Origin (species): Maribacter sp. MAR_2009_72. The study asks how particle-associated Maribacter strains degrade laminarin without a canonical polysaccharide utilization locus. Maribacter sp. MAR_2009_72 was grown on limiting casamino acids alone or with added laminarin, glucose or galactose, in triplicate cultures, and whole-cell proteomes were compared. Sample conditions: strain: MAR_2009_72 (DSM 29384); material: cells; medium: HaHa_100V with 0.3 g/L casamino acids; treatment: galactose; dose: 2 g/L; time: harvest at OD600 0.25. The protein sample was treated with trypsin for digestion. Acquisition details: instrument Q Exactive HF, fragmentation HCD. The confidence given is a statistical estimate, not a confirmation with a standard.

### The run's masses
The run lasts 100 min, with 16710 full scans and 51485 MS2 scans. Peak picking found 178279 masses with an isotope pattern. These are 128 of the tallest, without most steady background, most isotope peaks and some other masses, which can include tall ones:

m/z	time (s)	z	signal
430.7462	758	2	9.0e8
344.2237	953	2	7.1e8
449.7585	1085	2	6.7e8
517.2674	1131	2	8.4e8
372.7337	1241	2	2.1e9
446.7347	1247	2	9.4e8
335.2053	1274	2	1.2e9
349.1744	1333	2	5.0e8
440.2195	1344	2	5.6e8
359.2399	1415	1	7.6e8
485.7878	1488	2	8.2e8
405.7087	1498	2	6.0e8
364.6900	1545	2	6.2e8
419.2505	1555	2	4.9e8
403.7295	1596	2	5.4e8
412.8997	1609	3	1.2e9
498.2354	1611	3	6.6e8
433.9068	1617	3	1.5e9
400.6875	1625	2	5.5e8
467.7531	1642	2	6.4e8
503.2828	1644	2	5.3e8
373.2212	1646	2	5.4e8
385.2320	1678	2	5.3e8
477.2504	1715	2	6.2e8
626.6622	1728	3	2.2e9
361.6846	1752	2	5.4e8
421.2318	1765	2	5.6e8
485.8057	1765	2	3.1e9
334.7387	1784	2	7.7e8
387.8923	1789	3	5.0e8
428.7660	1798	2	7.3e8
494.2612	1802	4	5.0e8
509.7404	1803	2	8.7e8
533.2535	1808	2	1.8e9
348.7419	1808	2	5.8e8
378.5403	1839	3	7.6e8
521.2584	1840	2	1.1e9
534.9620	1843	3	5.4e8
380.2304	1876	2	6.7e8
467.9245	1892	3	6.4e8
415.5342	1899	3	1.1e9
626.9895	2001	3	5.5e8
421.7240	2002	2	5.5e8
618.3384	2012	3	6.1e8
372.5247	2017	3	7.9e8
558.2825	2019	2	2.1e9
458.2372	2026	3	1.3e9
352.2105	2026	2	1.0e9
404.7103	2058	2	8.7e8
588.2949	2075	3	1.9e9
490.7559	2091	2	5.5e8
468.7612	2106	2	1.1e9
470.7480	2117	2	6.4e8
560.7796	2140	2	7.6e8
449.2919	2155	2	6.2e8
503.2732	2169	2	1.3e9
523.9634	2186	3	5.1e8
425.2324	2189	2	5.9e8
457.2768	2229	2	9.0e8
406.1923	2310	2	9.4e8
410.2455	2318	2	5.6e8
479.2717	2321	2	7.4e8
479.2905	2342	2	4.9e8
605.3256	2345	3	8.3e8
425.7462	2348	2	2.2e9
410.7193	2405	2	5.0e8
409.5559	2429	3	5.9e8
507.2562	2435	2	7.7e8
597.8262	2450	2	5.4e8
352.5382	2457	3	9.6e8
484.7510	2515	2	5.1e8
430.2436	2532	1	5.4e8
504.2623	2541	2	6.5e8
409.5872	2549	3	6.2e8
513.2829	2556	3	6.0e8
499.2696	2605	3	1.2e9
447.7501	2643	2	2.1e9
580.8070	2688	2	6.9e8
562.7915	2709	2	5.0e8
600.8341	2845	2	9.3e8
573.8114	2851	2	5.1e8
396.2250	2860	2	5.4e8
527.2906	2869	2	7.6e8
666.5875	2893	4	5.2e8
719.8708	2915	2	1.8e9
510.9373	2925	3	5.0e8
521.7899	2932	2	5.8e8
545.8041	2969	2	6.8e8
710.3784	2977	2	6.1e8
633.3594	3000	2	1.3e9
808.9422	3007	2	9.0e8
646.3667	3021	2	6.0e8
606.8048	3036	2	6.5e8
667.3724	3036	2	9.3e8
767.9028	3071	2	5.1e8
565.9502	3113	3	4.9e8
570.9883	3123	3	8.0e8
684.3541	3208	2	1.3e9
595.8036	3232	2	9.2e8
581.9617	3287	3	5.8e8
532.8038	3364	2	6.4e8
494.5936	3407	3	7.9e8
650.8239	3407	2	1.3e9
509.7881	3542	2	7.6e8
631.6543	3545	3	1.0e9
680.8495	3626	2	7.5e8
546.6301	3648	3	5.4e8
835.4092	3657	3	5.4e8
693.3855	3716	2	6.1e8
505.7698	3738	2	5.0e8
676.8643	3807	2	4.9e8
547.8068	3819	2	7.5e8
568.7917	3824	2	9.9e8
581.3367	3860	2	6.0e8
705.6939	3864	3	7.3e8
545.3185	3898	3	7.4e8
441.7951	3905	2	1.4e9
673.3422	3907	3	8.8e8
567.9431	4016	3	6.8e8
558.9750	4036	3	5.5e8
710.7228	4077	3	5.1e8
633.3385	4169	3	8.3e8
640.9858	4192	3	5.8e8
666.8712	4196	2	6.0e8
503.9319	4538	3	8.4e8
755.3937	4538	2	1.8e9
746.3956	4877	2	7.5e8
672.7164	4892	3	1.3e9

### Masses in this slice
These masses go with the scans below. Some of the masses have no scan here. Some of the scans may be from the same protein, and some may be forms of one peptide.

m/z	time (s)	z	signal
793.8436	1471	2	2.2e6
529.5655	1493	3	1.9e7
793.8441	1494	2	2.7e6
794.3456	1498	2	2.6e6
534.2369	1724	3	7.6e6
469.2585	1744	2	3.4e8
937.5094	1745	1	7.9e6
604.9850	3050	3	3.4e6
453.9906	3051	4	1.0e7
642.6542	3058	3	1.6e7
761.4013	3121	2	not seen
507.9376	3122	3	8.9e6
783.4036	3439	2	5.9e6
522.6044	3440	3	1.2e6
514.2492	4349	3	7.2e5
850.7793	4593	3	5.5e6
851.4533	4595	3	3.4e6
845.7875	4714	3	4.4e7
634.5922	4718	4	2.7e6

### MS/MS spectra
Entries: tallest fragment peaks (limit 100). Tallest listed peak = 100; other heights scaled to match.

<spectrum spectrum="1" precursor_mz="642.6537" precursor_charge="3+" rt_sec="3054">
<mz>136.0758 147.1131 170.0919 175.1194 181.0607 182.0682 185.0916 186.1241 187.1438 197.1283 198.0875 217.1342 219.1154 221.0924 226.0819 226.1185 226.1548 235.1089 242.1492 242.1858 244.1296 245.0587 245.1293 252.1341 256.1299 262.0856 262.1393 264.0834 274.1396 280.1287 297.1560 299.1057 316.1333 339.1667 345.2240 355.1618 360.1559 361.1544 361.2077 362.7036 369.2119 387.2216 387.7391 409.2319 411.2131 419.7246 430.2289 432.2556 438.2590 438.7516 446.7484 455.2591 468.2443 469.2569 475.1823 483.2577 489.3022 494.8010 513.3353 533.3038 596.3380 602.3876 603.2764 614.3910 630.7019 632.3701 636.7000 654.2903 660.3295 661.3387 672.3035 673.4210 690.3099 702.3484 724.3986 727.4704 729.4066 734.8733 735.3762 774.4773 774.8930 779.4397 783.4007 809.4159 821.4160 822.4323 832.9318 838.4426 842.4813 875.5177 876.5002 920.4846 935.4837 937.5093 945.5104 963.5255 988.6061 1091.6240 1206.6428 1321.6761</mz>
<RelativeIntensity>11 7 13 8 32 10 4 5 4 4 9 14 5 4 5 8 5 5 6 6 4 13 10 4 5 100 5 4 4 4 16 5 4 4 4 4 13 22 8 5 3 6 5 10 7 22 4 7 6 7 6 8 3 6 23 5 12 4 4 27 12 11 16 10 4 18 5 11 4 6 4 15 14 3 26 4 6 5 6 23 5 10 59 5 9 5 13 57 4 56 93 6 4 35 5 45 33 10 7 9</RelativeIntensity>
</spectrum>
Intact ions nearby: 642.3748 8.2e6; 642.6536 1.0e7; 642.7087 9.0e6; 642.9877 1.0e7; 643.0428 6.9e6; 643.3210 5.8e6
Assignment: NM(ox)VPFDDKSPFVTSGIR (very high, 99%)
From: Serine hydroxymethyltransferase (glyA, A0ABY0U9V5, Maribacter dokdonensis)
Assignments: y1 (175.1194); y3 (345.2240); y4 (432.2556); y5 (533.3038); y6 (632.3701); y7 (779.4397); y8 (876.5002); y8^2 (438.7516); y9 (963.5255); y10 (1091.6240); y11 (1206.6428); y12 (1321.6761); y12^2 (661.3387); y13^2 (734.8733); y14^2 (783.4007); y15^2 (832.9318); b2 (262.0856); b3 (361.1544); y9-H2O (945.5104); y14-NH3^2 (774.8930); b2-CH4SO (198.0875); b2-NH3 (245.0587); b3-CH4SO (297.1560); int(PFD) (360.1559); int(PFDD) (475.1823); int(PFDDK) (603.2764); int(PFDDKS) (690.3099); y13^2 iso1 (735.3762)

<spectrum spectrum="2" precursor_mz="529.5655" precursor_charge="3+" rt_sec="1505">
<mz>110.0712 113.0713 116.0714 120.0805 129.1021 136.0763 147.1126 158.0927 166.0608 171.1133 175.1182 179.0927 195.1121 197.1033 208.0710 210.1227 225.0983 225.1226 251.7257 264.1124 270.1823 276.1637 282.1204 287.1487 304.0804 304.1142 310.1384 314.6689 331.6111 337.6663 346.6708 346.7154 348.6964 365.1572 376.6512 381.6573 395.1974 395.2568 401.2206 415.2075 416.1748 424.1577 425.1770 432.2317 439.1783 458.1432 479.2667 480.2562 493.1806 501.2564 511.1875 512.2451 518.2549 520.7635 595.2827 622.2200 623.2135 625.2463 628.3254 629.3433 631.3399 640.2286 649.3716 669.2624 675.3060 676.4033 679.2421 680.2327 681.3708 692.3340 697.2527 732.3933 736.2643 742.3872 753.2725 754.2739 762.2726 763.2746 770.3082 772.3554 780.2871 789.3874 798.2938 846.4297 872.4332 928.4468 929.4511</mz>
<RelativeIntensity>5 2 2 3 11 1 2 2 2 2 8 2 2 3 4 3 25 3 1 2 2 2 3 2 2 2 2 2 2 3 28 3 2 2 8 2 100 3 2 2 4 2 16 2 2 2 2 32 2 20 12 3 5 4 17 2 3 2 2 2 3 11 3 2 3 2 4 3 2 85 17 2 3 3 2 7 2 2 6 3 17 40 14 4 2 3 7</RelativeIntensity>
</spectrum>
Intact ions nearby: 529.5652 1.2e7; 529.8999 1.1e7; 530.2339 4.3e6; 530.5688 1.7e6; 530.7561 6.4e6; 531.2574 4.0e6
Assignment: SHGNDEGTPPDGFTR (very high, 99%)
Assignments: y1 (175.1182); y2 (276.1637); y4 (480.2562); y5 (595.2827); y6 (692.3340); y6^2 (346.6708); y7 (789.3874); y7^2 (395.1974); b2 (225.0983); b3 (282.1204); b5 (511.1875); b6 (640.2286); b7 (697.2527); b8 (798.2938); y1-NH3 (158.0927); y6-NH3 (675.3060); y6-H2O^2 (337.6663); y7-NH3 (772.3554); y8-H2O (872.4332); y9-H2O (929.4511); b3-H2O (264.1124); b5-H2O (493.1806); b6-H2O (622.2200); b7-H2O (679.2421); b7-NH3 (680.2327); b8-H2O (780.2871); b9-H2O^2 (439.1783); a2 (197.1033); a8 (770.3082); int(PP) (195.1121); int(PPD) (310.1384); int(HGND) (424.1577); H immonium (110.0712); F immonium (120.0805)
Probably co-isolated: LKEEQINTINQEK (3+, m/z 529.62): y1 (147.1126); y4 (518.2549); b5 (628.3254); y5 (631.3399); y7 (846.4297)

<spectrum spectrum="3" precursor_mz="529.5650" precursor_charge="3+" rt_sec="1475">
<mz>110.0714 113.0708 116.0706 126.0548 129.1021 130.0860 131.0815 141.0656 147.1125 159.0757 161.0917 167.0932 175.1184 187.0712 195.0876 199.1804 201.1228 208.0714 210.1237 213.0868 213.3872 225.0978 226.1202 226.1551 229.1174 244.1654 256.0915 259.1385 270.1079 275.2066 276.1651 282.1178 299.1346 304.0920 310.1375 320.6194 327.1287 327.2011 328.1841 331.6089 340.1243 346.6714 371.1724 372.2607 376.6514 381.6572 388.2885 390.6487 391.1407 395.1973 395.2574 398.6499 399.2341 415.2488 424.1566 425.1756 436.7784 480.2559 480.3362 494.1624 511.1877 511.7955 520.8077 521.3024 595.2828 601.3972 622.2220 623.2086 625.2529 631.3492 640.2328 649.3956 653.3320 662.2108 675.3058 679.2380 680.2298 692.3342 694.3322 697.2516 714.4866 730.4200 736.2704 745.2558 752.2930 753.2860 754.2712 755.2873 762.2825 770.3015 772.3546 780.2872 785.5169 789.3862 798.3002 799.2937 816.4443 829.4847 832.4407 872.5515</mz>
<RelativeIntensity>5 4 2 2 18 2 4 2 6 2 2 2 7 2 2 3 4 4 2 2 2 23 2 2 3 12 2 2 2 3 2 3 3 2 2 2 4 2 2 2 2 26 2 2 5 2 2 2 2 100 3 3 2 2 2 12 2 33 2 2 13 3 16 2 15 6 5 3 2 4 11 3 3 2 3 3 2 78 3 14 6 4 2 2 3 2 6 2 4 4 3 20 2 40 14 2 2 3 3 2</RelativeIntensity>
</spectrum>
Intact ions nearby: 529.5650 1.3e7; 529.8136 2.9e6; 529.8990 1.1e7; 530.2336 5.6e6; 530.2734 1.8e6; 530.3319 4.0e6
The same precursor as scan 2. Shared peaks include that scan's y1, y2, y4, y5, y6, y6^2, y7 and y7^2.
Assignment: SHGNDEGTPPDGFTR (very high, 99%)
Assignments: y1 (175.1184); y2 (276.1651); y4 (480.2559); y5 (595.2828); y6 (692.3342); y6^2 (346.6714); y7 (789.3862); y7^2 (395.1973); b2 (225.0978); b3 (282.1178); b5 (511.1877); b6 (640.2328); b6^2 (320.6194); b7 (697.2516); b8 (798.3002); y2-NH3 (259.1385); y6-NH3 (675.3058); y7-NH3 (772.3546); b5-NH3 (494.1624); b6-H2O (622.2220); b6-NH3 (623.2086); b7-H2O (679.2380); b7-NH3 (680.2298); b7-H2O^2 (340.1243); b8-H2O (780.2872); b8-H2O^2 (390.6487); b8-NH3^2 (391.1407); a8 (770.3015); int(GT-CO) (131.0815); int(GT-H2O) (141.0656); int(GT) (159.0757); int(HG-CO) (167.0932); int(EG) (187.0712); int(HG) (195.0876); int(PD) (213.0868); int(PDG) (270.1079); int(PPD) (310.1375); int(HGND) (424.1566); H immonium (110.0714)

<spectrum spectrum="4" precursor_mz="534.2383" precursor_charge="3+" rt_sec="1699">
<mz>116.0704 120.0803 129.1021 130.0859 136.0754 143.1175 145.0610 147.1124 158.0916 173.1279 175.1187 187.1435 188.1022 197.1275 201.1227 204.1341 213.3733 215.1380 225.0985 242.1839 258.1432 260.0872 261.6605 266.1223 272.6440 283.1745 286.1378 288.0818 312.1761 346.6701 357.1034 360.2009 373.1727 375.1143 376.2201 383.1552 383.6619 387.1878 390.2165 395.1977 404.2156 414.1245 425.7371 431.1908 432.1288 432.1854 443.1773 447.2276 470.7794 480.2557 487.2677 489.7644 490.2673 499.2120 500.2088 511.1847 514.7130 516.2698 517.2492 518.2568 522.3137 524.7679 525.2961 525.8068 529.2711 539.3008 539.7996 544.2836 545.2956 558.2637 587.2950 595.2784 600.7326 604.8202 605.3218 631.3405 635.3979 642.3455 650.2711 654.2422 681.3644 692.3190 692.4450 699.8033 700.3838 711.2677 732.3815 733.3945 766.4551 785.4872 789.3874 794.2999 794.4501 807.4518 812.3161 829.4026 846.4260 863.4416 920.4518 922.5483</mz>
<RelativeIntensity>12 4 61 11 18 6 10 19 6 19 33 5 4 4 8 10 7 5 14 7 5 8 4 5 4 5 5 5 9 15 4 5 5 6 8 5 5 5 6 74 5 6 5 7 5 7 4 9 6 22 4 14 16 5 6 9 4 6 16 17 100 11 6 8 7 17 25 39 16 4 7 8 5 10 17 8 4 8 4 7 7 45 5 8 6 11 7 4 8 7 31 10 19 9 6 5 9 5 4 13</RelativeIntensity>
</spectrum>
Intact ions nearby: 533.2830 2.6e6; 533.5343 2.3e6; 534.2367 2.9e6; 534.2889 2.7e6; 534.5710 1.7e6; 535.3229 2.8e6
Relative to scan 2, this peptide measures about 14.02 Da heavier. The peaks in common include that scan's b2, b5, y1, y4, y5, y6^2, y7 and y7^2. Moved by the same mass: scan 2's b6 to 654.2422, b7 to 711.2677, b8 to 812.3161.
Assignment: SHGNDE(me)GTPPDGFTR (high, 85%)
Assignments: y1 (175.1187); y4 (480.2557); y5 (595.2784); y6^2 (346.6701); y7 (789.3874); y7^2 (395.1977); b2 (225.0985); b5 (511.1847); b6 (654.2422); b7 (711.2677); b8 (812.3161); y1-NH3 (158.0916); b8-H2O (794.2999); F immonium (120.0803)

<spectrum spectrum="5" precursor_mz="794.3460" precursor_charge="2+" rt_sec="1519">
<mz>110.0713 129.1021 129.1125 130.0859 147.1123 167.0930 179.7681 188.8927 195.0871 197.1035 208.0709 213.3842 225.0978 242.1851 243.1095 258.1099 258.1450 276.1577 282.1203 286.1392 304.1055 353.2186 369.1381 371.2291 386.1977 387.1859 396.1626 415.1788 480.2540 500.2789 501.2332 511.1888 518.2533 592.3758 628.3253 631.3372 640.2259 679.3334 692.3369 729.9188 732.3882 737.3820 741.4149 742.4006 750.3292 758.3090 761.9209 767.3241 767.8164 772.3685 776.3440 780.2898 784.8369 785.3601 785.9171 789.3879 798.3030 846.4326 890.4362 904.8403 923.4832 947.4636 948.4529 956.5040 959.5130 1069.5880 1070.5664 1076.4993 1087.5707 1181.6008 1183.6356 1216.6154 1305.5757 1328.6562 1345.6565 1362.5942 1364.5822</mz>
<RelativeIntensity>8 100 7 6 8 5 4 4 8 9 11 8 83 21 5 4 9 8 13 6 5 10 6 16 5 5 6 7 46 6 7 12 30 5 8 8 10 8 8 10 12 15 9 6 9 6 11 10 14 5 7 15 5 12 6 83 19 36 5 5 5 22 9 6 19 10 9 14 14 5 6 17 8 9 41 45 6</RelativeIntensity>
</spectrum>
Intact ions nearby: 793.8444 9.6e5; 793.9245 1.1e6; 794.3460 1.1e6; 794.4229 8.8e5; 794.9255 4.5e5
Assignment: SHGNDEGTPPDGFTR at M+1 (very high, 99%)
Assignments: y4 (480.2540); y6 (692.3369); y7 (789.3879); y8 (890.4362); y9 (947.4636); y10 (1076.4993); y12 (1305.5757); y13 (1362.5942); y14^2 (750.3292); b2 (225.0978); b3 (282.1203); b4 (396.1626); b5 (511.1888); b6 (640.2259); b8 (798.3030); y7-NH3 (772.3685); y7-H2O^2 (386.1977); b8-H2O (780.2898); a2 (197.1035); precursor-H2O^2 (784.8369); H immonium (110.0713); R immonium (129.1125)

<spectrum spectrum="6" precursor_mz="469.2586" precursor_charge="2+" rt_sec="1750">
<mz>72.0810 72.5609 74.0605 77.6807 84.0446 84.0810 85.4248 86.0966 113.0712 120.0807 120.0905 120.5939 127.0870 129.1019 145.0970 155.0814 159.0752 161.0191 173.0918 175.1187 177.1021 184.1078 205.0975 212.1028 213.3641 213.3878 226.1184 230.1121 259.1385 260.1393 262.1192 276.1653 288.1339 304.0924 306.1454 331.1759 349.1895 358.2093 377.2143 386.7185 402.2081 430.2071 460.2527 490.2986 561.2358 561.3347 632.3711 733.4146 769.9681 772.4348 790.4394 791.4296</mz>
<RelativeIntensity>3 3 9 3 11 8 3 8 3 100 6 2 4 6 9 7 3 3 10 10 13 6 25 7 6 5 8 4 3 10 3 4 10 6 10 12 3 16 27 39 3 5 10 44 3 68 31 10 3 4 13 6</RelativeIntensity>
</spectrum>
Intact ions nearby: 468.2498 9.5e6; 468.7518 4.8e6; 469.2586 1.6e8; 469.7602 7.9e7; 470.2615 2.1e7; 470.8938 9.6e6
Assignment: FGTAAITTR (very high, 99%)
From: Serine hydroxymethyltransferase (glyA, A0ABY0U9V5, Maribacter dokdonensis)
Assignments: y1 (175.1187); y2 (276.1653); y3 (377.2143); y4 (490.2986); y5 (561.3347); y6 (632.3711); y7 (733.4146); y8 (790.4394); b2 (205.0975); b3 (306.1454); y2-NH3 (259.1385); y7-H2O^2 (358.2093); y8-H2O (772.4348); y8-H2O^2 (386.7185); b3-H2O (288.1339); b5-H2O (430.2071); a2 (177.1021); precursor-H2O^2 (460.2527); int(TA-CO) (145.0970); int(TA-H2O) (155.0814); int(GT) (159.0752); int(TA) (173.0918); int(GTA-H2O) (212.1028); int(GTA) (230.1121); T immonium (74.0605); L/I immonium (86.0966); F immonium (120.0807)

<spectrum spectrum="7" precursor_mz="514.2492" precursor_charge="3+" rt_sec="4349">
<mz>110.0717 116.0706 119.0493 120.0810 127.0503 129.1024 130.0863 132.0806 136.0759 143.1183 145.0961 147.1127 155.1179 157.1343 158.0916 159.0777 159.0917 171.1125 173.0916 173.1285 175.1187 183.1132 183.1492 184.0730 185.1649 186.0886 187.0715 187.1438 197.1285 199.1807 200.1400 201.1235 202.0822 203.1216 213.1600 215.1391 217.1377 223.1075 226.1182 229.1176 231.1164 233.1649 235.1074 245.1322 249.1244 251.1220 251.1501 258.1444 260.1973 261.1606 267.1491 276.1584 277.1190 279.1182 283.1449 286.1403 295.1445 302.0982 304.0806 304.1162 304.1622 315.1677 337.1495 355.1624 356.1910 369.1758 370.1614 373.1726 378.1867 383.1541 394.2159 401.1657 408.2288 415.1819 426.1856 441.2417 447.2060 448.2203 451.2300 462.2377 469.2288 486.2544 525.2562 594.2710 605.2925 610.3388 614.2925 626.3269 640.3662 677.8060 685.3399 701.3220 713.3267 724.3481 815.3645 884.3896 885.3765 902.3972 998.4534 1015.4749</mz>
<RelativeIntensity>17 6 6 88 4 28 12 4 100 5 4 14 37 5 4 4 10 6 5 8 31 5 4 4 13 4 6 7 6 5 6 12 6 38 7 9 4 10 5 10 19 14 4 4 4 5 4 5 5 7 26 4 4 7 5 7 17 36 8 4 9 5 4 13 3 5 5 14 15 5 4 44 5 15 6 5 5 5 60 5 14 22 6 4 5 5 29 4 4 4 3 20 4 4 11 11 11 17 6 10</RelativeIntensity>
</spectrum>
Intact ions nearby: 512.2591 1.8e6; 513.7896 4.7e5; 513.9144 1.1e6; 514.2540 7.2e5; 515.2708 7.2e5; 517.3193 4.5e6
Assignment: VMFFLSNSYFER at M+1 (very high, 99%)
Assignments: y1 (175.1187); y2 (304.1622); y3 (451.2300); y3^2 (226.1182); y4 (614.2925); y5 (701.3220); y6 (815.3645); y7 (902.3972); y8 (1015.4749); b2 (231.1164); b3 (378.1867); b4 (525.2562); y1-NH3 (158.0916); y7-H2O (884.3896); y7-NH3 (885.3765); y8-NH3 (998.4534); a2 (203.1216); int(LS-CO) (173.1285); int(LS-H2O) (183.1132); int(SN-H2O) (184.0730); int(LS) (201.1235); int(SN) (202.0822); int(FL-CO) (233.1649); int(FE-CO) (249.1244); int(MF-CO) (251.1220); int(FL) (261.1606); int(FF-CO) (267.1491); int(FE) (277.1190); int(MF) (279.1182); int(FF) (295.1445); int(LSN) (315.1677); int(FFL) (408.2288); int(MFF) (426.1856); int(FLSN) (462.2377); F immonium (120.0810); Y immonium (136.0759)

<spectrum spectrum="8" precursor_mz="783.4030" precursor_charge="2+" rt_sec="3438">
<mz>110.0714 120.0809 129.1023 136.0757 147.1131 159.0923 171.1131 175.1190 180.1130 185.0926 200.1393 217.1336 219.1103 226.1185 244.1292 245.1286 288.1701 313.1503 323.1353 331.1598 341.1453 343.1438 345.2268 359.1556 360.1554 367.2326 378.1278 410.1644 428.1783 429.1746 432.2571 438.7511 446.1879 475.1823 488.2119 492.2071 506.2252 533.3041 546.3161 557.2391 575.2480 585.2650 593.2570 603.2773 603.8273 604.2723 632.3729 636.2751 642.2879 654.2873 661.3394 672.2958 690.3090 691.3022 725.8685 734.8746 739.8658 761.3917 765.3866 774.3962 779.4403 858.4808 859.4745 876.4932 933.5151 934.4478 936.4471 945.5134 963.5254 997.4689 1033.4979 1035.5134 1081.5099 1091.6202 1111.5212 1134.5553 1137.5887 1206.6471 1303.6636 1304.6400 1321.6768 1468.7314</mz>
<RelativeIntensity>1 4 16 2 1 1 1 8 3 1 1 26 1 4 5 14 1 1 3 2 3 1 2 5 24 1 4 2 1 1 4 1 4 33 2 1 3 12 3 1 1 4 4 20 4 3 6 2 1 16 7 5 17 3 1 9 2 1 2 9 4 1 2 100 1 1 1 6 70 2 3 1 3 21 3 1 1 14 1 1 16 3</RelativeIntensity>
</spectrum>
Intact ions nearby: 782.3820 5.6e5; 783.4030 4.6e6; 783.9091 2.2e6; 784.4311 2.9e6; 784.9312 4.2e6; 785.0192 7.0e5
Compared with scan 1, the neutral mass is about 360.15 Da lighter. Recurring here: that scan's y8, y8^2, y9, y10, y11, y12, y12^2 and y13^2.
Assignment: PFDDKSPFVTSGIR (very high, 99%)
From: Serine hydroxymethyltransferase (glyA, A0ABY0U9V5, Maribacter dokdonensis)
Assignments: y1 (175.1190); y3 (345.2268); y4 (432.2571); y5 (533.3041); y6 (632.3729); y7 (779.4403); y8 (876.4932); y8^2 (438.7511); y9 (963.5254); y10 (1091.6202); y10^2 (546.3161); y11 (1206.6471); y11^2 (603.8273); y12 (1321.6768); y12^2 (661.3394); y13 (1468.7314); y13^2 (734.8746); b2 (245.1286); b3 (360.1554); b4 (475.1823); b5 (603.2773); b6 (690.3090); b9 (1033.4979); b10 (1134.5553); y8-H2O (858.4808); y8-NH3 (859.4745); y9-H2O (945.5134); y12-H2O (1303.6636); y12-NH3 (1304.6400); y13-H2O^2 (725.8685); b5-H2O (585.2650); b6-H2O (672.2958); a2 (217.1336); precursor-H2O^2 (774.3962); int(GI) (171.1131); int(SP) (185.0926); int(DK) (244.1292); int(DKS-H2O) (313.1503); int(DKS) (331.1598); int(DDK) (359.1556); int(FDD) (378.1278); int(DDKS) (446.1879); int(FDDK) (506.2252); F immonium (120.0809)

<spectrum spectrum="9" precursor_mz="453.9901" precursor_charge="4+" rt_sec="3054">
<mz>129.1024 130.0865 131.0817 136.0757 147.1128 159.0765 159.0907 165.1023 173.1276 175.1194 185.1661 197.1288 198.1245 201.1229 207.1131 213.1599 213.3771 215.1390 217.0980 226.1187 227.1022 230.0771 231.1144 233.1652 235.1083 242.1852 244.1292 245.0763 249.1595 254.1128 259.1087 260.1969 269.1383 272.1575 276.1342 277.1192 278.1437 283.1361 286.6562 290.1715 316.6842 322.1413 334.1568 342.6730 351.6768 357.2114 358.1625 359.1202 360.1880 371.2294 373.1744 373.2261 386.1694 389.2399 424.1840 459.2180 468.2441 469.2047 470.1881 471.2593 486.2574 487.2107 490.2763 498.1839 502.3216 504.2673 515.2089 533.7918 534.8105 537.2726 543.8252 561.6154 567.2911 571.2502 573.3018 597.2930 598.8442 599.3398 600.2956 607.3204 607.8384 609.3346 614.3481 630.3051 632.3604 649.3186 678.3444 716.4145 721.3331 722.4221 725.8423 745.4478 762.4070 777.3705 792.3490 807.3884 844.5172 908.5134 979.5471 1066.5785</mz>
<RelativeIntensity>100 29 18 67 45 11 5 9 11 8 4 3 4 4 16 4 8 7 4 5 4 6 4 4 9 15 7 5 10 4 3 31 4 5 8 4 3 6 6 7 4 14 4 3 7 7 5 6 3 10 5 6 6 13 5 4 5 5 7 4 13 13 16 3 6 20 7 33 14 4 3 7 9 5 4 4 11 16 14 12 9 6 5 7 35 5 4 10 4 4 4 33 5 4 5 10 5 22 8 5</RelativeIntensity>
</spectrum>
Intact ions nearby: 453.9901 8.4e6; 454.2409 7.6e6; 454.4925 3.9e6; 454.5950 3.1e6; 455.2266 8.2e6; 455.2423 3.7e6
Assignment: IKDNEFSAYLKDELK (very high, 99%)
Assignments: y1 (147.1128); y2 (260.1969); y3 (389.2399); y4 (504.2673); y5 (632.3604); y5^2 (316.6842); y6 (745.4478); y6^2 (373.2261); y7 (908.5134); y8 (979.5471); y8^2 (490.2763); y9 (1066.5785); y9^2 (533.7918); y10^2 (607.3204); y14^3 (567.2911); b2 (242.1852); b3 (357.2114); b4 (471.2593); b5 (600.2956); b13^2 (777.3705); y1-H2O (129.1024); y1-NH3 (130.0865); y3-H2O (371.2294); y4-H2O (486.2574); y5-H2O (614.3481); int(SA-CO) (131.0817); int(SA) (159.0765); int(FS-CO) (207.1131); int(FS-H2O) (217.0980); int(DN) (230.0771); int(FS) (235.1083); int(KD) (244.1292); int(DE) (245.0763); int(EF-H2O) (259.1087); int(EF) (277.1192); int(SAY) (322.1413); int(DEL) (358.1625); int(DNE) (359.1202); int(KDE) (373.1744); int(FSAY) (469.2047); Y immonium (136.0757)

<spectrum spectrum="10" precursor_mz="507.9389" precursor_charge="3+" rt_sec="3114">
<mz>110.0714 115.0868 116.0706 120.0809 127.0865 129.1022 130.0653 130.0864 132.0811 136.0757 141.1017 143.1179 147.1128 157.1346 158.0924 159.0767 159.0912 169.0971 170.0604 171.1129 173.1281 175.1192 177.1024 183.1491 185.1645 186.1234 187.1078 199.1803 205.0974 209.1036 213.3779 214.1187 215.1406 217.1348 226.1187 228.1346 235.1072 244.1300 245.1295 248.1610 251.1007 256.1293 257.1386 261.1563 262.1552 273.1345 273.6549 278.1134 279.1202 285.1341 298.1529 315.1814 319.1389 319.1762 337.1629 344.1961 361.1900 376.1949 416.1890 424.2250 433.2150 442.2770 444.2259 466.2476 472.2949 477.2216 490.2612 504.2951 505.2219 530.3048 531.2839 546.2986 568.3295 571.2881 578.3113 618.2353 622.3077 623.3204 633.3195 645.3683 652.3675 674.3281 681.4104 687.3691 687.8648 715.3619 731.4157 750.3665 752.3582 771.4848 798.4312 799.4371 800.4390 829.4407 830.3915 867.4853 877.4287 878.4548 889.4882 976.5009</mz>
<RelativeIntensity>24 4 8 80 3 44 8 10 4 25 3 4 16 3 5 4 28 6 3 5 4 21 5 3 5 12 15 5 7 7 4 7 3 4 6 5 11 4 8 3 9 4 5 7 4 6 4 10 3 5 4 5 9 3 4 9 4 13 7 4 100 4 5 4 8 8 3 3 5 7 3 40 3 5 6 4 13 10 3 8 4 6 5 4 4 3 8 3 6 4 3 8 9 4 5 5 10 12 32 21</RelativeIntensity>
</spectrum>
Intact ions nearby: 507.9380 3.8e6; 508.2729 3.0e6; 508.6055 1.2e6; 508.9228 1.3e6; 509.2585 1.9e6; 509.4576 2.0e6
Assignment: FGNWKPFVIGGGSR (very high, 99%)
Assignments: y1 (175.1192); y2 (262.1552); y3 (319.1762); y4 (376.1949); y5 (433.2150); y6 (546.2986); y6^2 (273.6549); y7 (645.3683); y9 (889.4882); y13^2 (687.8648); b2 (205.0974); b3 (319.1389); b4 (505.2219); b5 (633.3195); b7 (877.4287); b8 (976.5009); y1-NH3 (158.0924); y5-NH3 (416.1890); b12-NH3^2 (622.3077); a2 (177.1024); a4 (477.2216); int(IG-CO) (143.1179); int(IG) (171.1129); int(PF-CO) (217.1348); int(IGG) (228.1346); int(PF) (245.1295); int(WK) (315.1814); int(PFV) (344.1961); int(KPFV) (472.2949); F immonium (120.0809); W immonium (159.0912)

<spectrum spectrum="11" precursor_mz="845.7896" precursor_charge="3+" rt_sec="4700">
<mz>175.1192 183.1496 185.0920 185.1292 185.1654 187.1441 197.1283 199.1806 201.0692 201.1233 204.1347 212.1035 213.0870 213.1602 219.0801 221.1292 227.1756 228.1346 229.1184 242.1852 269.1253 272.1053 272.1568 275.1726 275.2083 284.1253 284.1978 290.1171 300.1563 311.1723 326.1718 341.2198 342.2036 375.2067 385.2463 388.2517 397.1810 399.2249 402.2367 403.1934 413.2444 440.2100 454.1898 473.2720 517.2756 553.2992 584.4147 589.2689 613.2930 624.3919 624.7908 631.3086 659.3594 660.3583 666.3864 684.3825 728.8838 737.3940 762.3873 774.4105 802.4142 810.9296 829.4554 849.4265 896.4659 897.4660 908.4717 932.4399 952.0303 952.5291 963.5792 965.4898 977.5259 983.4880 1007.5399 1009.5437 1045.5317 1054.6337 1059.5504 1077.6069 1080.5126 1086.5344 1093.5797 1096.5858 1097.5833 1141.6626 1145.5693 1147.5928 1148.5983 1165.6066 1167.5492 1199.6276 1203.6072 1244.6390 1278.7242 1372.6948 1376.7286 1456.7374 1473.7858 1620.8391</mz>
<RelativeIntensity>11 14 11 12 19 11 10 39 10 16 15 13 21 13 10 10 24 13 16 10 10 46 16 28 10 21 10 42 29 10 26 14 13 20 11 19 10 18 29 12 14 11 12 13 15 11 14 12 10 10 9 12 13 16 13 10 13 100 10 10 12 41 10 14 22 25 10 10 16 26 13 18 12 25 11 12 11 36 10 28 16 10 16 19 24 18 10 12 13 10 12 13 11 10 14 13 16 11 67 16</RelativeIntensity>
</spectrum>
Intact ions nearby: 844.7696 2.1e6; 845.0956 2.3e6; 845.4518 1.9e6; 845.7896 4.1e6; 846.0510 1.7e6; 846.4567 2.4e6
Assignment: MSALLDLAVFPGNQGGPLEHVIAGK at M+1 (very high, 99%)
From: Serine hydroxymethyltransferase (glyA, A0ABY0U9V5, Maribacter dokdonensis)
Assignments: y2 (204.1347); y3 (275.1726); y4 (388.2517); y11 (1077.6069); y13^2 (660.3583); y14 (1376.7286); y15 (1473.7858); y15^2 (737.3940); y16 (1620.8391); y16^2 (810.9296); y19^2 (952.5291); b2 (219.0801); b3 (290.1171); b6 (631.3086); y15-NH3^2 (728.8838); y16-NH3^2 (802.4142); b2-H2O (201.0692); b3-H2O (272.1053); int(GGP) (212.1035); int(PGN) (269.1253); int(LAV) (284.1978); int(DLA) (300.1563); int(VIAG) (341.2198); int(LLD) (342.2036); int(SALL) (385.2463); int(PGNQ) (397.1810); int(DLAV) (399.2249)

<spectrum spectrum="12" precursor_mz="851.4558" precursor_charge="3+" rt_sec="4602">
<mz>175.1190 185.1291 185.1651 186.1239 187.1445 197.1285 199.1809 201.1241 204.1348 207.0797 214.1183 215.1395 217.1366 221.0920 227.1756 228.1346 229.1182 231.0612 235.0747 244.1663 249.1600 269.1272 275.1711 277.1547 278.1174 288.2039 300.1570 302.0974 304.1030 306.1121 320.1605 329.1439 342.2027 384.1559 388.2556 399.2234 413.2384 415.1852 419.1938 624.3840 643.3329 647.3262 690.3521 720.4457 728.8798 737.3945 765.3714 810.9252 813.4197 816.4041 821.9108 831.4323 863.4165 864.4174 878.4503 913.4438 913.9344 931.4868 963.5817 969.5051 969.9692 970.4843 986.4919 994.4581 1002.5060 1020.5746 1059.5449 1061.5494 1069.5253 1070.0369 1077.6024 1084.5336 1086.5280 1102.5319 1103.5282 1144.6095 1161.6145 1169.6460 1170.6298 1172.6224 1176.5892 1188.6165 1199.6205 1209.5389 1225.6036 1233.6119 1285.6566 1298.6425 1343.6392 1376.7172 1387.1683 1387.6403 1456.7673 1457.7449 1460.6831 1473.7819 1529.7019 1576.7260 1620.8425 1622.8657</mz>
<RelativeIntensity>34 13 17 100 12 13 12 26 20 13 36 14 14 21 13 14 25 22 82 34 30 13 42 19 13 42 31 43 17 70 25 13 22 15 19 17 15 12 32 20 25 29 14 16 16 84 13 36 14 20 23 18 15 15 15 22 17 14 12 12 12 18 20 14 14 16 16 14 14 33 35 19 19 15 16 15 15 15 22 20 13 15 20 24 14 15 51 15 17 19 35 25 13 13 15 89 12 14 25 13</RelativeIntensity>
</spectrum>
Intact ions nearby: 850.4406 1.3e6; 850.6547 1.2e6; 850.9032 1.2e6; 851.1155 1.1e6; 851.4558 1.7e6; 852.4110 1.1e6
Assignment: M(ox)SALLDLAVFPGNQGGPLEHVIAGK at M+2 (very high, 99%)
From: Serine hydroxymethyltransferase (glyA, A0ABY0U9V5, Maribacter dokdonensis)
Assignments: y2 (204.1348); y3 (275.1711); y4 (388.2556); y5^2 (244.1663); y6 (624.3840); y10 (1020.5746); y11 (1077.6024); y14 (1376.7172); y15 (1473.7819); y15^2 (737.3945); y16 (1620.8425); y16^2 (810.9252); b2 (235.0747); b3 (306.1121); b4 (419.1938); b8 (831.4323); y2-H2O (186.1239); y15-NH3 (1456.7673); y15-NH3^2 (728.8798); b8-H2O (813.4197); b10-H2O (1059.5449); a2 (207.0797); a3 (278.1174); int(DLA) (300.1570); int(LLD) (342.2027); int(DLAV) (399.2234); int(ALLD) (413.2384)

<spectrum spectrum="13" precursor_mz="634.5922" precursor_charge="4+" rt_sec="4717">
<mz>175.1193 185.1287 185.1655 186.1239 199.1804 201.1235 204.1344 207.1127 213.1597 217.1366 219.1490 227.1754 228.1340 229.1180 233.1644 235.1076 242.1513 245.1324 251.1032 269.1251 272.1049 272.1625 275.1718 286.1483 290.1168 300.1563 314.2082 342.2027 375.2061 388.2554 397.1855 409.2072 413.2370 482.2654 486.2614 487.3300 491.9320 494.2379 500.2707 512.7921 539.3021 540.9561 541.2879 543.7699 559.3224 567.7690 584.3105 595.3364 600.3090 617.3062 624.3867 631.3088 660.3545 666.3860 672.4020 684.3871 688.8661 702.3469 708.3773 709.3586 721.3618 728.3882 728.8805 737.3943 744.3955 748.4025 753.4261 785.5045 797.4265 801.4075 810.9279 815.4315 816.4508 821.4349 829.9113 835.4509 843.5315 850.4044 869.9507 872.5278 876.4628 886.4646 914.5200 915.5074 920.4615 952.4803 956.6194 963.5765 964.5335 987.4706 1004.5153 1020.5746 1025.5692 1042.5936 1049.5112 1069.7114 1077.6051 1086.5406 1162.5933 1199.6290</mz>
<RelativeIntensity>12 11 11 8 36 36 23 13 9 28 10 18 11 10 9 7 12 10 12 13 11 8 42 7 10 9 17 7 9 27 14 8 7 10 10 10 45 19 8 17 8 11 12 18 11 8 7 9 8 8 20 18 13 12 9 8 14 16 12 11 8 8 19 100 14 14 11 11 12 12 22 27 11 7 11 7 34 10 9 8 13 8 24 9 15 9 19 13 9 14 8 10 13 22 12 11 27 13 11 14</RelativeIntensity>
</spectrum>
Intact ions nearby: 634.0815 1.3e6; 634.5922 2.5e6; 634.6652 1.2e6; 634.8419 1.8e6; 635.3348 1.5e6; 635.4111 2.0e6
Assignment: MSALLDLAVFPGNQGGPLEHVIAGK at M+1 (very high, 99%)
From: Serine hydroxymethyltransferase (glyA, A0ABY0U9V5, Maribacter dokdonensis)
Assignments: y2 (204.1344); y3 (275.1718); y4 (388.2554); y5 (487.3300); y6 (624.3867); y7 (753.4261); y10 (1020.5746); y11 (1077.6051); y11^2 (539.3021); y13^2 (660.3545); y14^2 (688.8661); y15^2 (737.3943); y15^3 (491.9320); y16^2 (810.9279); y16^3 (540.9561); b3 (290.1168); b6 (631.3088); b7 (744.3955); b8 (815.4315); y2-H2O (186.1239); y15-H2O^2 (728.3882); y15-NH3^2 (728.8805); b3-H2O (272.1049); b8-H2O (797.4265); int(IAG) (242.1513); int(PGN) (269.1251); int(SAL) (272.1625); int(DLA) (300.1563); int(LLD) (342.2027); int(PGNQ) (397.1855); int(ALLD) (413.2370); y16^3 iso1 (541.2879)

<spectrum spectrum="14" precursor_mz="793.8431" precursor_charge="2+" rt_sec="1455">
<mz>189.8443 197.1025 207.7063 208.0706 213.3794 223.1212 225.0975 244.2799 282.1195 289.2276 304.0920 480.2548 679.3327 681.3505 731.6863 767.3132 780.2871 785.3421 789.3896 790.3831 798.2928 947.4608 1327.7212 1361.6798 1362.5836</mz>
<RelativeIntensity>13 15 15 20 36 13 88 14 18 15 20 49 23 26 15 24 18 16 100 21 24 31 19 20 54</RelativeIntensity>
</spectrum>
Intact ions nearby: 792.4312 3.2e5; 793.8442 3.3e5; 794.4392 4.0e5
Same neutral mass as scan 3, in a different charge state and at about the same time. Shared peaks include that scan's b2, b3, b8, y4 and y7.
Assignment: SHGNDEGTPPDGFTR (high, 90%)
Assignments: y4 (480.2548); y7 (789.3896); y9 (947.4608); y13 (1362.5836); b2 (225.0975); b3 (282.1195); b8 (798.2928); b8-H2O (780.2871); a2 (197.1025); precursor-NH3^2 (785.3421)

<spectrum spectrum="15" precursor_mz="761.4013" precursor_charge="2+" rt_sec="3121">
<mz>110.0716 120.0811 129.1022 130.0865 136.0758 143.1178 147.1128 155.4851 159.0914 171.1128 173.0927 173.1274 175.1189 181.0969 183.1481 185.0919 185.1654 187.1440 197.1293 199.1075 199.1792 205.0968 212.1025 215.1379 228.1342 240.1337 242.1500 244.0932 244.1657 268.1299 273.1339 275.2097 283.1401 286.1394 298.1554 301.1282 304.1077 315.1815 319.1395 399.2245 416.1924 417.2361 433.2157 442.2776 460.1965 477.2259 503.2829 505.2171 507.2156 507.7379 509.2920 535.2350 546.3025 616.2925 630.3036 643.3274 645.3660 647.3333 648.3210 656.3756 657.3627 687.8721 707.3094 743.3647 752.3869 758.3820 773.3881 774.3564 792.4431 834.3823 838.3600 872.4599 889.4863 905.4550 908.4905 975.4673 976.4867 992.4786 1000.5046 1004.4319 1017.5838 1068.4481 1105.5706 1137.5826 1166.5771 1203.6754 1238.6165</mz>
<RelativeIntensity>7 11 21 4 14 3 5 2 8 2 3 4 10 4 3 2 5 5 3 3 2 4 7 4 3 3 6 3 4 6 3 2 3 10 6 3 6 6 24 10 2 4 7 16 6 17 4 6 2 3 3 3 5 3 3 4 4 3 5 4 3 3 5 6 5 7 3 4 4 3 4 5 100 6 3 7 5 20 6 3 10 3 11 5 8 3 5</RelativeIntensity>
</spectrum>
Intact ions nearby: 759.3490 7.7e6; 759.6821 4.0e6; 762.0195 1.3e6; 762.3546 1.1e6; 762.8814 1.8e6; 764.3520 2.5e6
Same neutral mass as scan 10, at another charge and at about the same time. The peaks in common include that scan's b4, b8, y1, y5, y6, y7, y9 and y13^2.
Assignment: FGNWKPFVIGGGSR (very high, 99%)
Assignments: y1 (175.1189); y5 (433.2157); y6 (546.3025); y7 (645.3660); y8 (792.4431); y9 (889.4863); y10 (1017.5838); y10^2 (509.2920); y11 (1203.6754); y13^2 (687.8721); b2 (205.0968); b3 (319.1395); b4 (505.2171); b8 (976.4867); y5-NH3 (416.1924); y9-NH3 (872.4599); b3-H2O (301.1282); b5-NH3 (616.2925); a4 (477.2259); precursor-H2O^2 (752.3869); int(IGG) (228.1342); F immonium (120.0811); W immonium (159.0914)
Probably co-isolated: TTTIISFSNDPVAR (2+, m/z 761.40): b4 (417.2361); y4 (442.2776); y7 (758.3820); y9 (992.4786)

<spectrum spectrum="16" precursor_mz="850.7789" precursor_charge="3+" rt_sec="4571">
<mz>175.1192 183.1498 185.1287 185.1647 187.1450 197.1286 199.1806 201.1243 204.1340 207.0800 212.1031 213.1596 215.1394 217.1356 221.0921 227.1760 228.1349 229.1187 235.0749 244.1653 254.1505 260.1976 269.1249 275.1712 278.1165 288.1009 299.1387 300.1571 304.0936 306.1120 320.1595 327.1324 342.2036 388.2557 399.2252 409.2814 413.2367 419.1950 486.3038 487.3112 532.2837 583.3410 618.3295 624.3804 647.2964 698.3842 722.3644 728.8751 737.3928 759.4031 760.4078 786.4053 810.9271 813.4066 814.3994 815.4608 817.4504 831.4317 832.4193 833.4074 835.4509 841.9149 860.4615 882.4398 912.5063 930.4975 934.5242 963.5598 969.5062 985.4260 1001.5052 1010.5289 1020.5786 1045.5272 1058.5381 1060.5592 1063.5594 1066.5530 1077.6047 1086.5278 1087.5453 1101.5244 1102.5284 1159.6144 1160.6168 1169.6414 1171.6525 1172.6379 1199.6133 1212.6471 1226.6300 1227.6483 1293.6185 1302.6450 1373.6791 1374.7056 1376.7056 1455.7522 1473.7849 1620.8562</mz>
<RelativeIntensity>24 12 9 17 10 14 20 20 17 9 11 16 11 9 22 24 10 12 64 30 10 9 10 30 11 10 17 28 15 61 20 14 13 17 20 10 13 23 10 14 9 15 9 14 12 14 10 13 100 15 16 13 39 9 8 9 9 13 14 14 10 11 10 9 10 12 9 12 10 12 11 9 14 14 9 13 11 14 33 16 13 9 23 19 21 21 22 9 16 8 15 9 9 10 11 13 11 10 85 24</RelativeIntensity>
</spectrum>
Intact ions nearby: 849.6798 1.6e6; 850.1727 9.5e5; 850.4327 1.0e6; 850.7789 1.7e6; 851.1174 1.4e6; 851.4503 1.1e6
Assignment: M(ox)SALLDLAVFPGNQGGPLEHVIAGK (high, 90%)
From: Serine hydroxymethyltransferase (glyA, A0ABY0U9V5, Maribacter dokdonensis)
Assignments: y2 (204.1340); y3 (275.1712); y4 (388.2557); y5^2 (244.1653); y6 (624.3804); y9 (963.5598); y10 (1020.5786); y11 (1077.6047); y15 (1473.7849); y15^2 (737.3928); y16 (1620.8562); y16^2 (810.9271); y17^2 (860.4615); b2 (235.0749); b3 (306.1120); b4 (419.1950); b5 (532.2837); b8 (831.4317); b9 (930.4975); y15-NH3^2 (728.8751); b3-H2O (288.1009); b8-H2O (813.4066); a2 (207.0800); a3 (278.1165); int(AL) (185.1287); int(VI-CO) (185.1647); int(LL-CO) (199.1806); int(LD-CO) (201.1243); int(GGP) (212.1031); int(VI) (213.1596); int(LL) (227.1760); int(LD) (229.1187); int(PGN) (269.1249); int(DLA) (300.1571); int(LLD) (342.2036); int(DLAV) (399.2252); int(ALLD) (413.2367)

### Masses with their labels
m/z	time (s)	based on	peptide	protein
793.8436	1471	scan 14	SHGNDEGTPPDGFTR	-
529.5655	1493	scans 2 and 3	SHGNDEGTPPDGFTR	-
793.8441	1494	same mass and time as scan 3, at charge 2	SHGNDEGTPPDGFTR	-
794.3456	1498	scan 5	SHGNDEGTPPDGFTR at M+1	-
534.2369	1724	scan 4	SHGNDE(me)GTPPDGFTR	-
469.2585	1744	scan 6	FGTAAITTR	glyA
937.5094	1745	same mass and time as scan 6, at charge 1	FGTAAITTR	glyA
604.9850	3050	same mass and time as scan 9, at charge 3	IKDNEFSAYLKDELK	-
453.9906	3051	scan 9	IKDNEFSAYLKDELK	-
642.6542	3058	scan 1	NM(ox)VPFDDKSPFVTSGIR	glyA
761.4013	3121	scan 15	FGNWKPFVIGGGSR	-
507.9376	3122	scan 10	FGNWKPFVIGGGSR	-
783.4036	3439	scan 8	PFDDKSPFVTSGIR	glyA
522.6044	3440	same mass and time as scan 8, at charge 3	PFDDKSPFVTSGIR	glyA
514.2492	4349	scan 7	VMFFLSNSYFER at M+1	-
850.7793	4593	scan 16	M(ox)SALLDLAVFPGNQGGPLEHVIAGK	glyA
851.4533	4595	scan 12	M(ox)SALLDLAVFPGNQGGPLEHVIAGK at M+2	glyA
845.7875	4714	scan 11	MSALLDLAVFPGNQGGPLEHVIAGK at M+1	glyA
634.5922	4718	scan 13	MSALLDLAVFPGNQGGPLEHVIAGK at M+1	glyA

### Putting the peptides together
- Scans 1, 6, 8, 11, 12, 13 and 16: 4 peptides of Serine hydroxymethyltransferase (glyA, A0ABY0U9V5, Maribacter dokdonensis). These scans cover residues 254-278 and 353-378 of its 424 residues.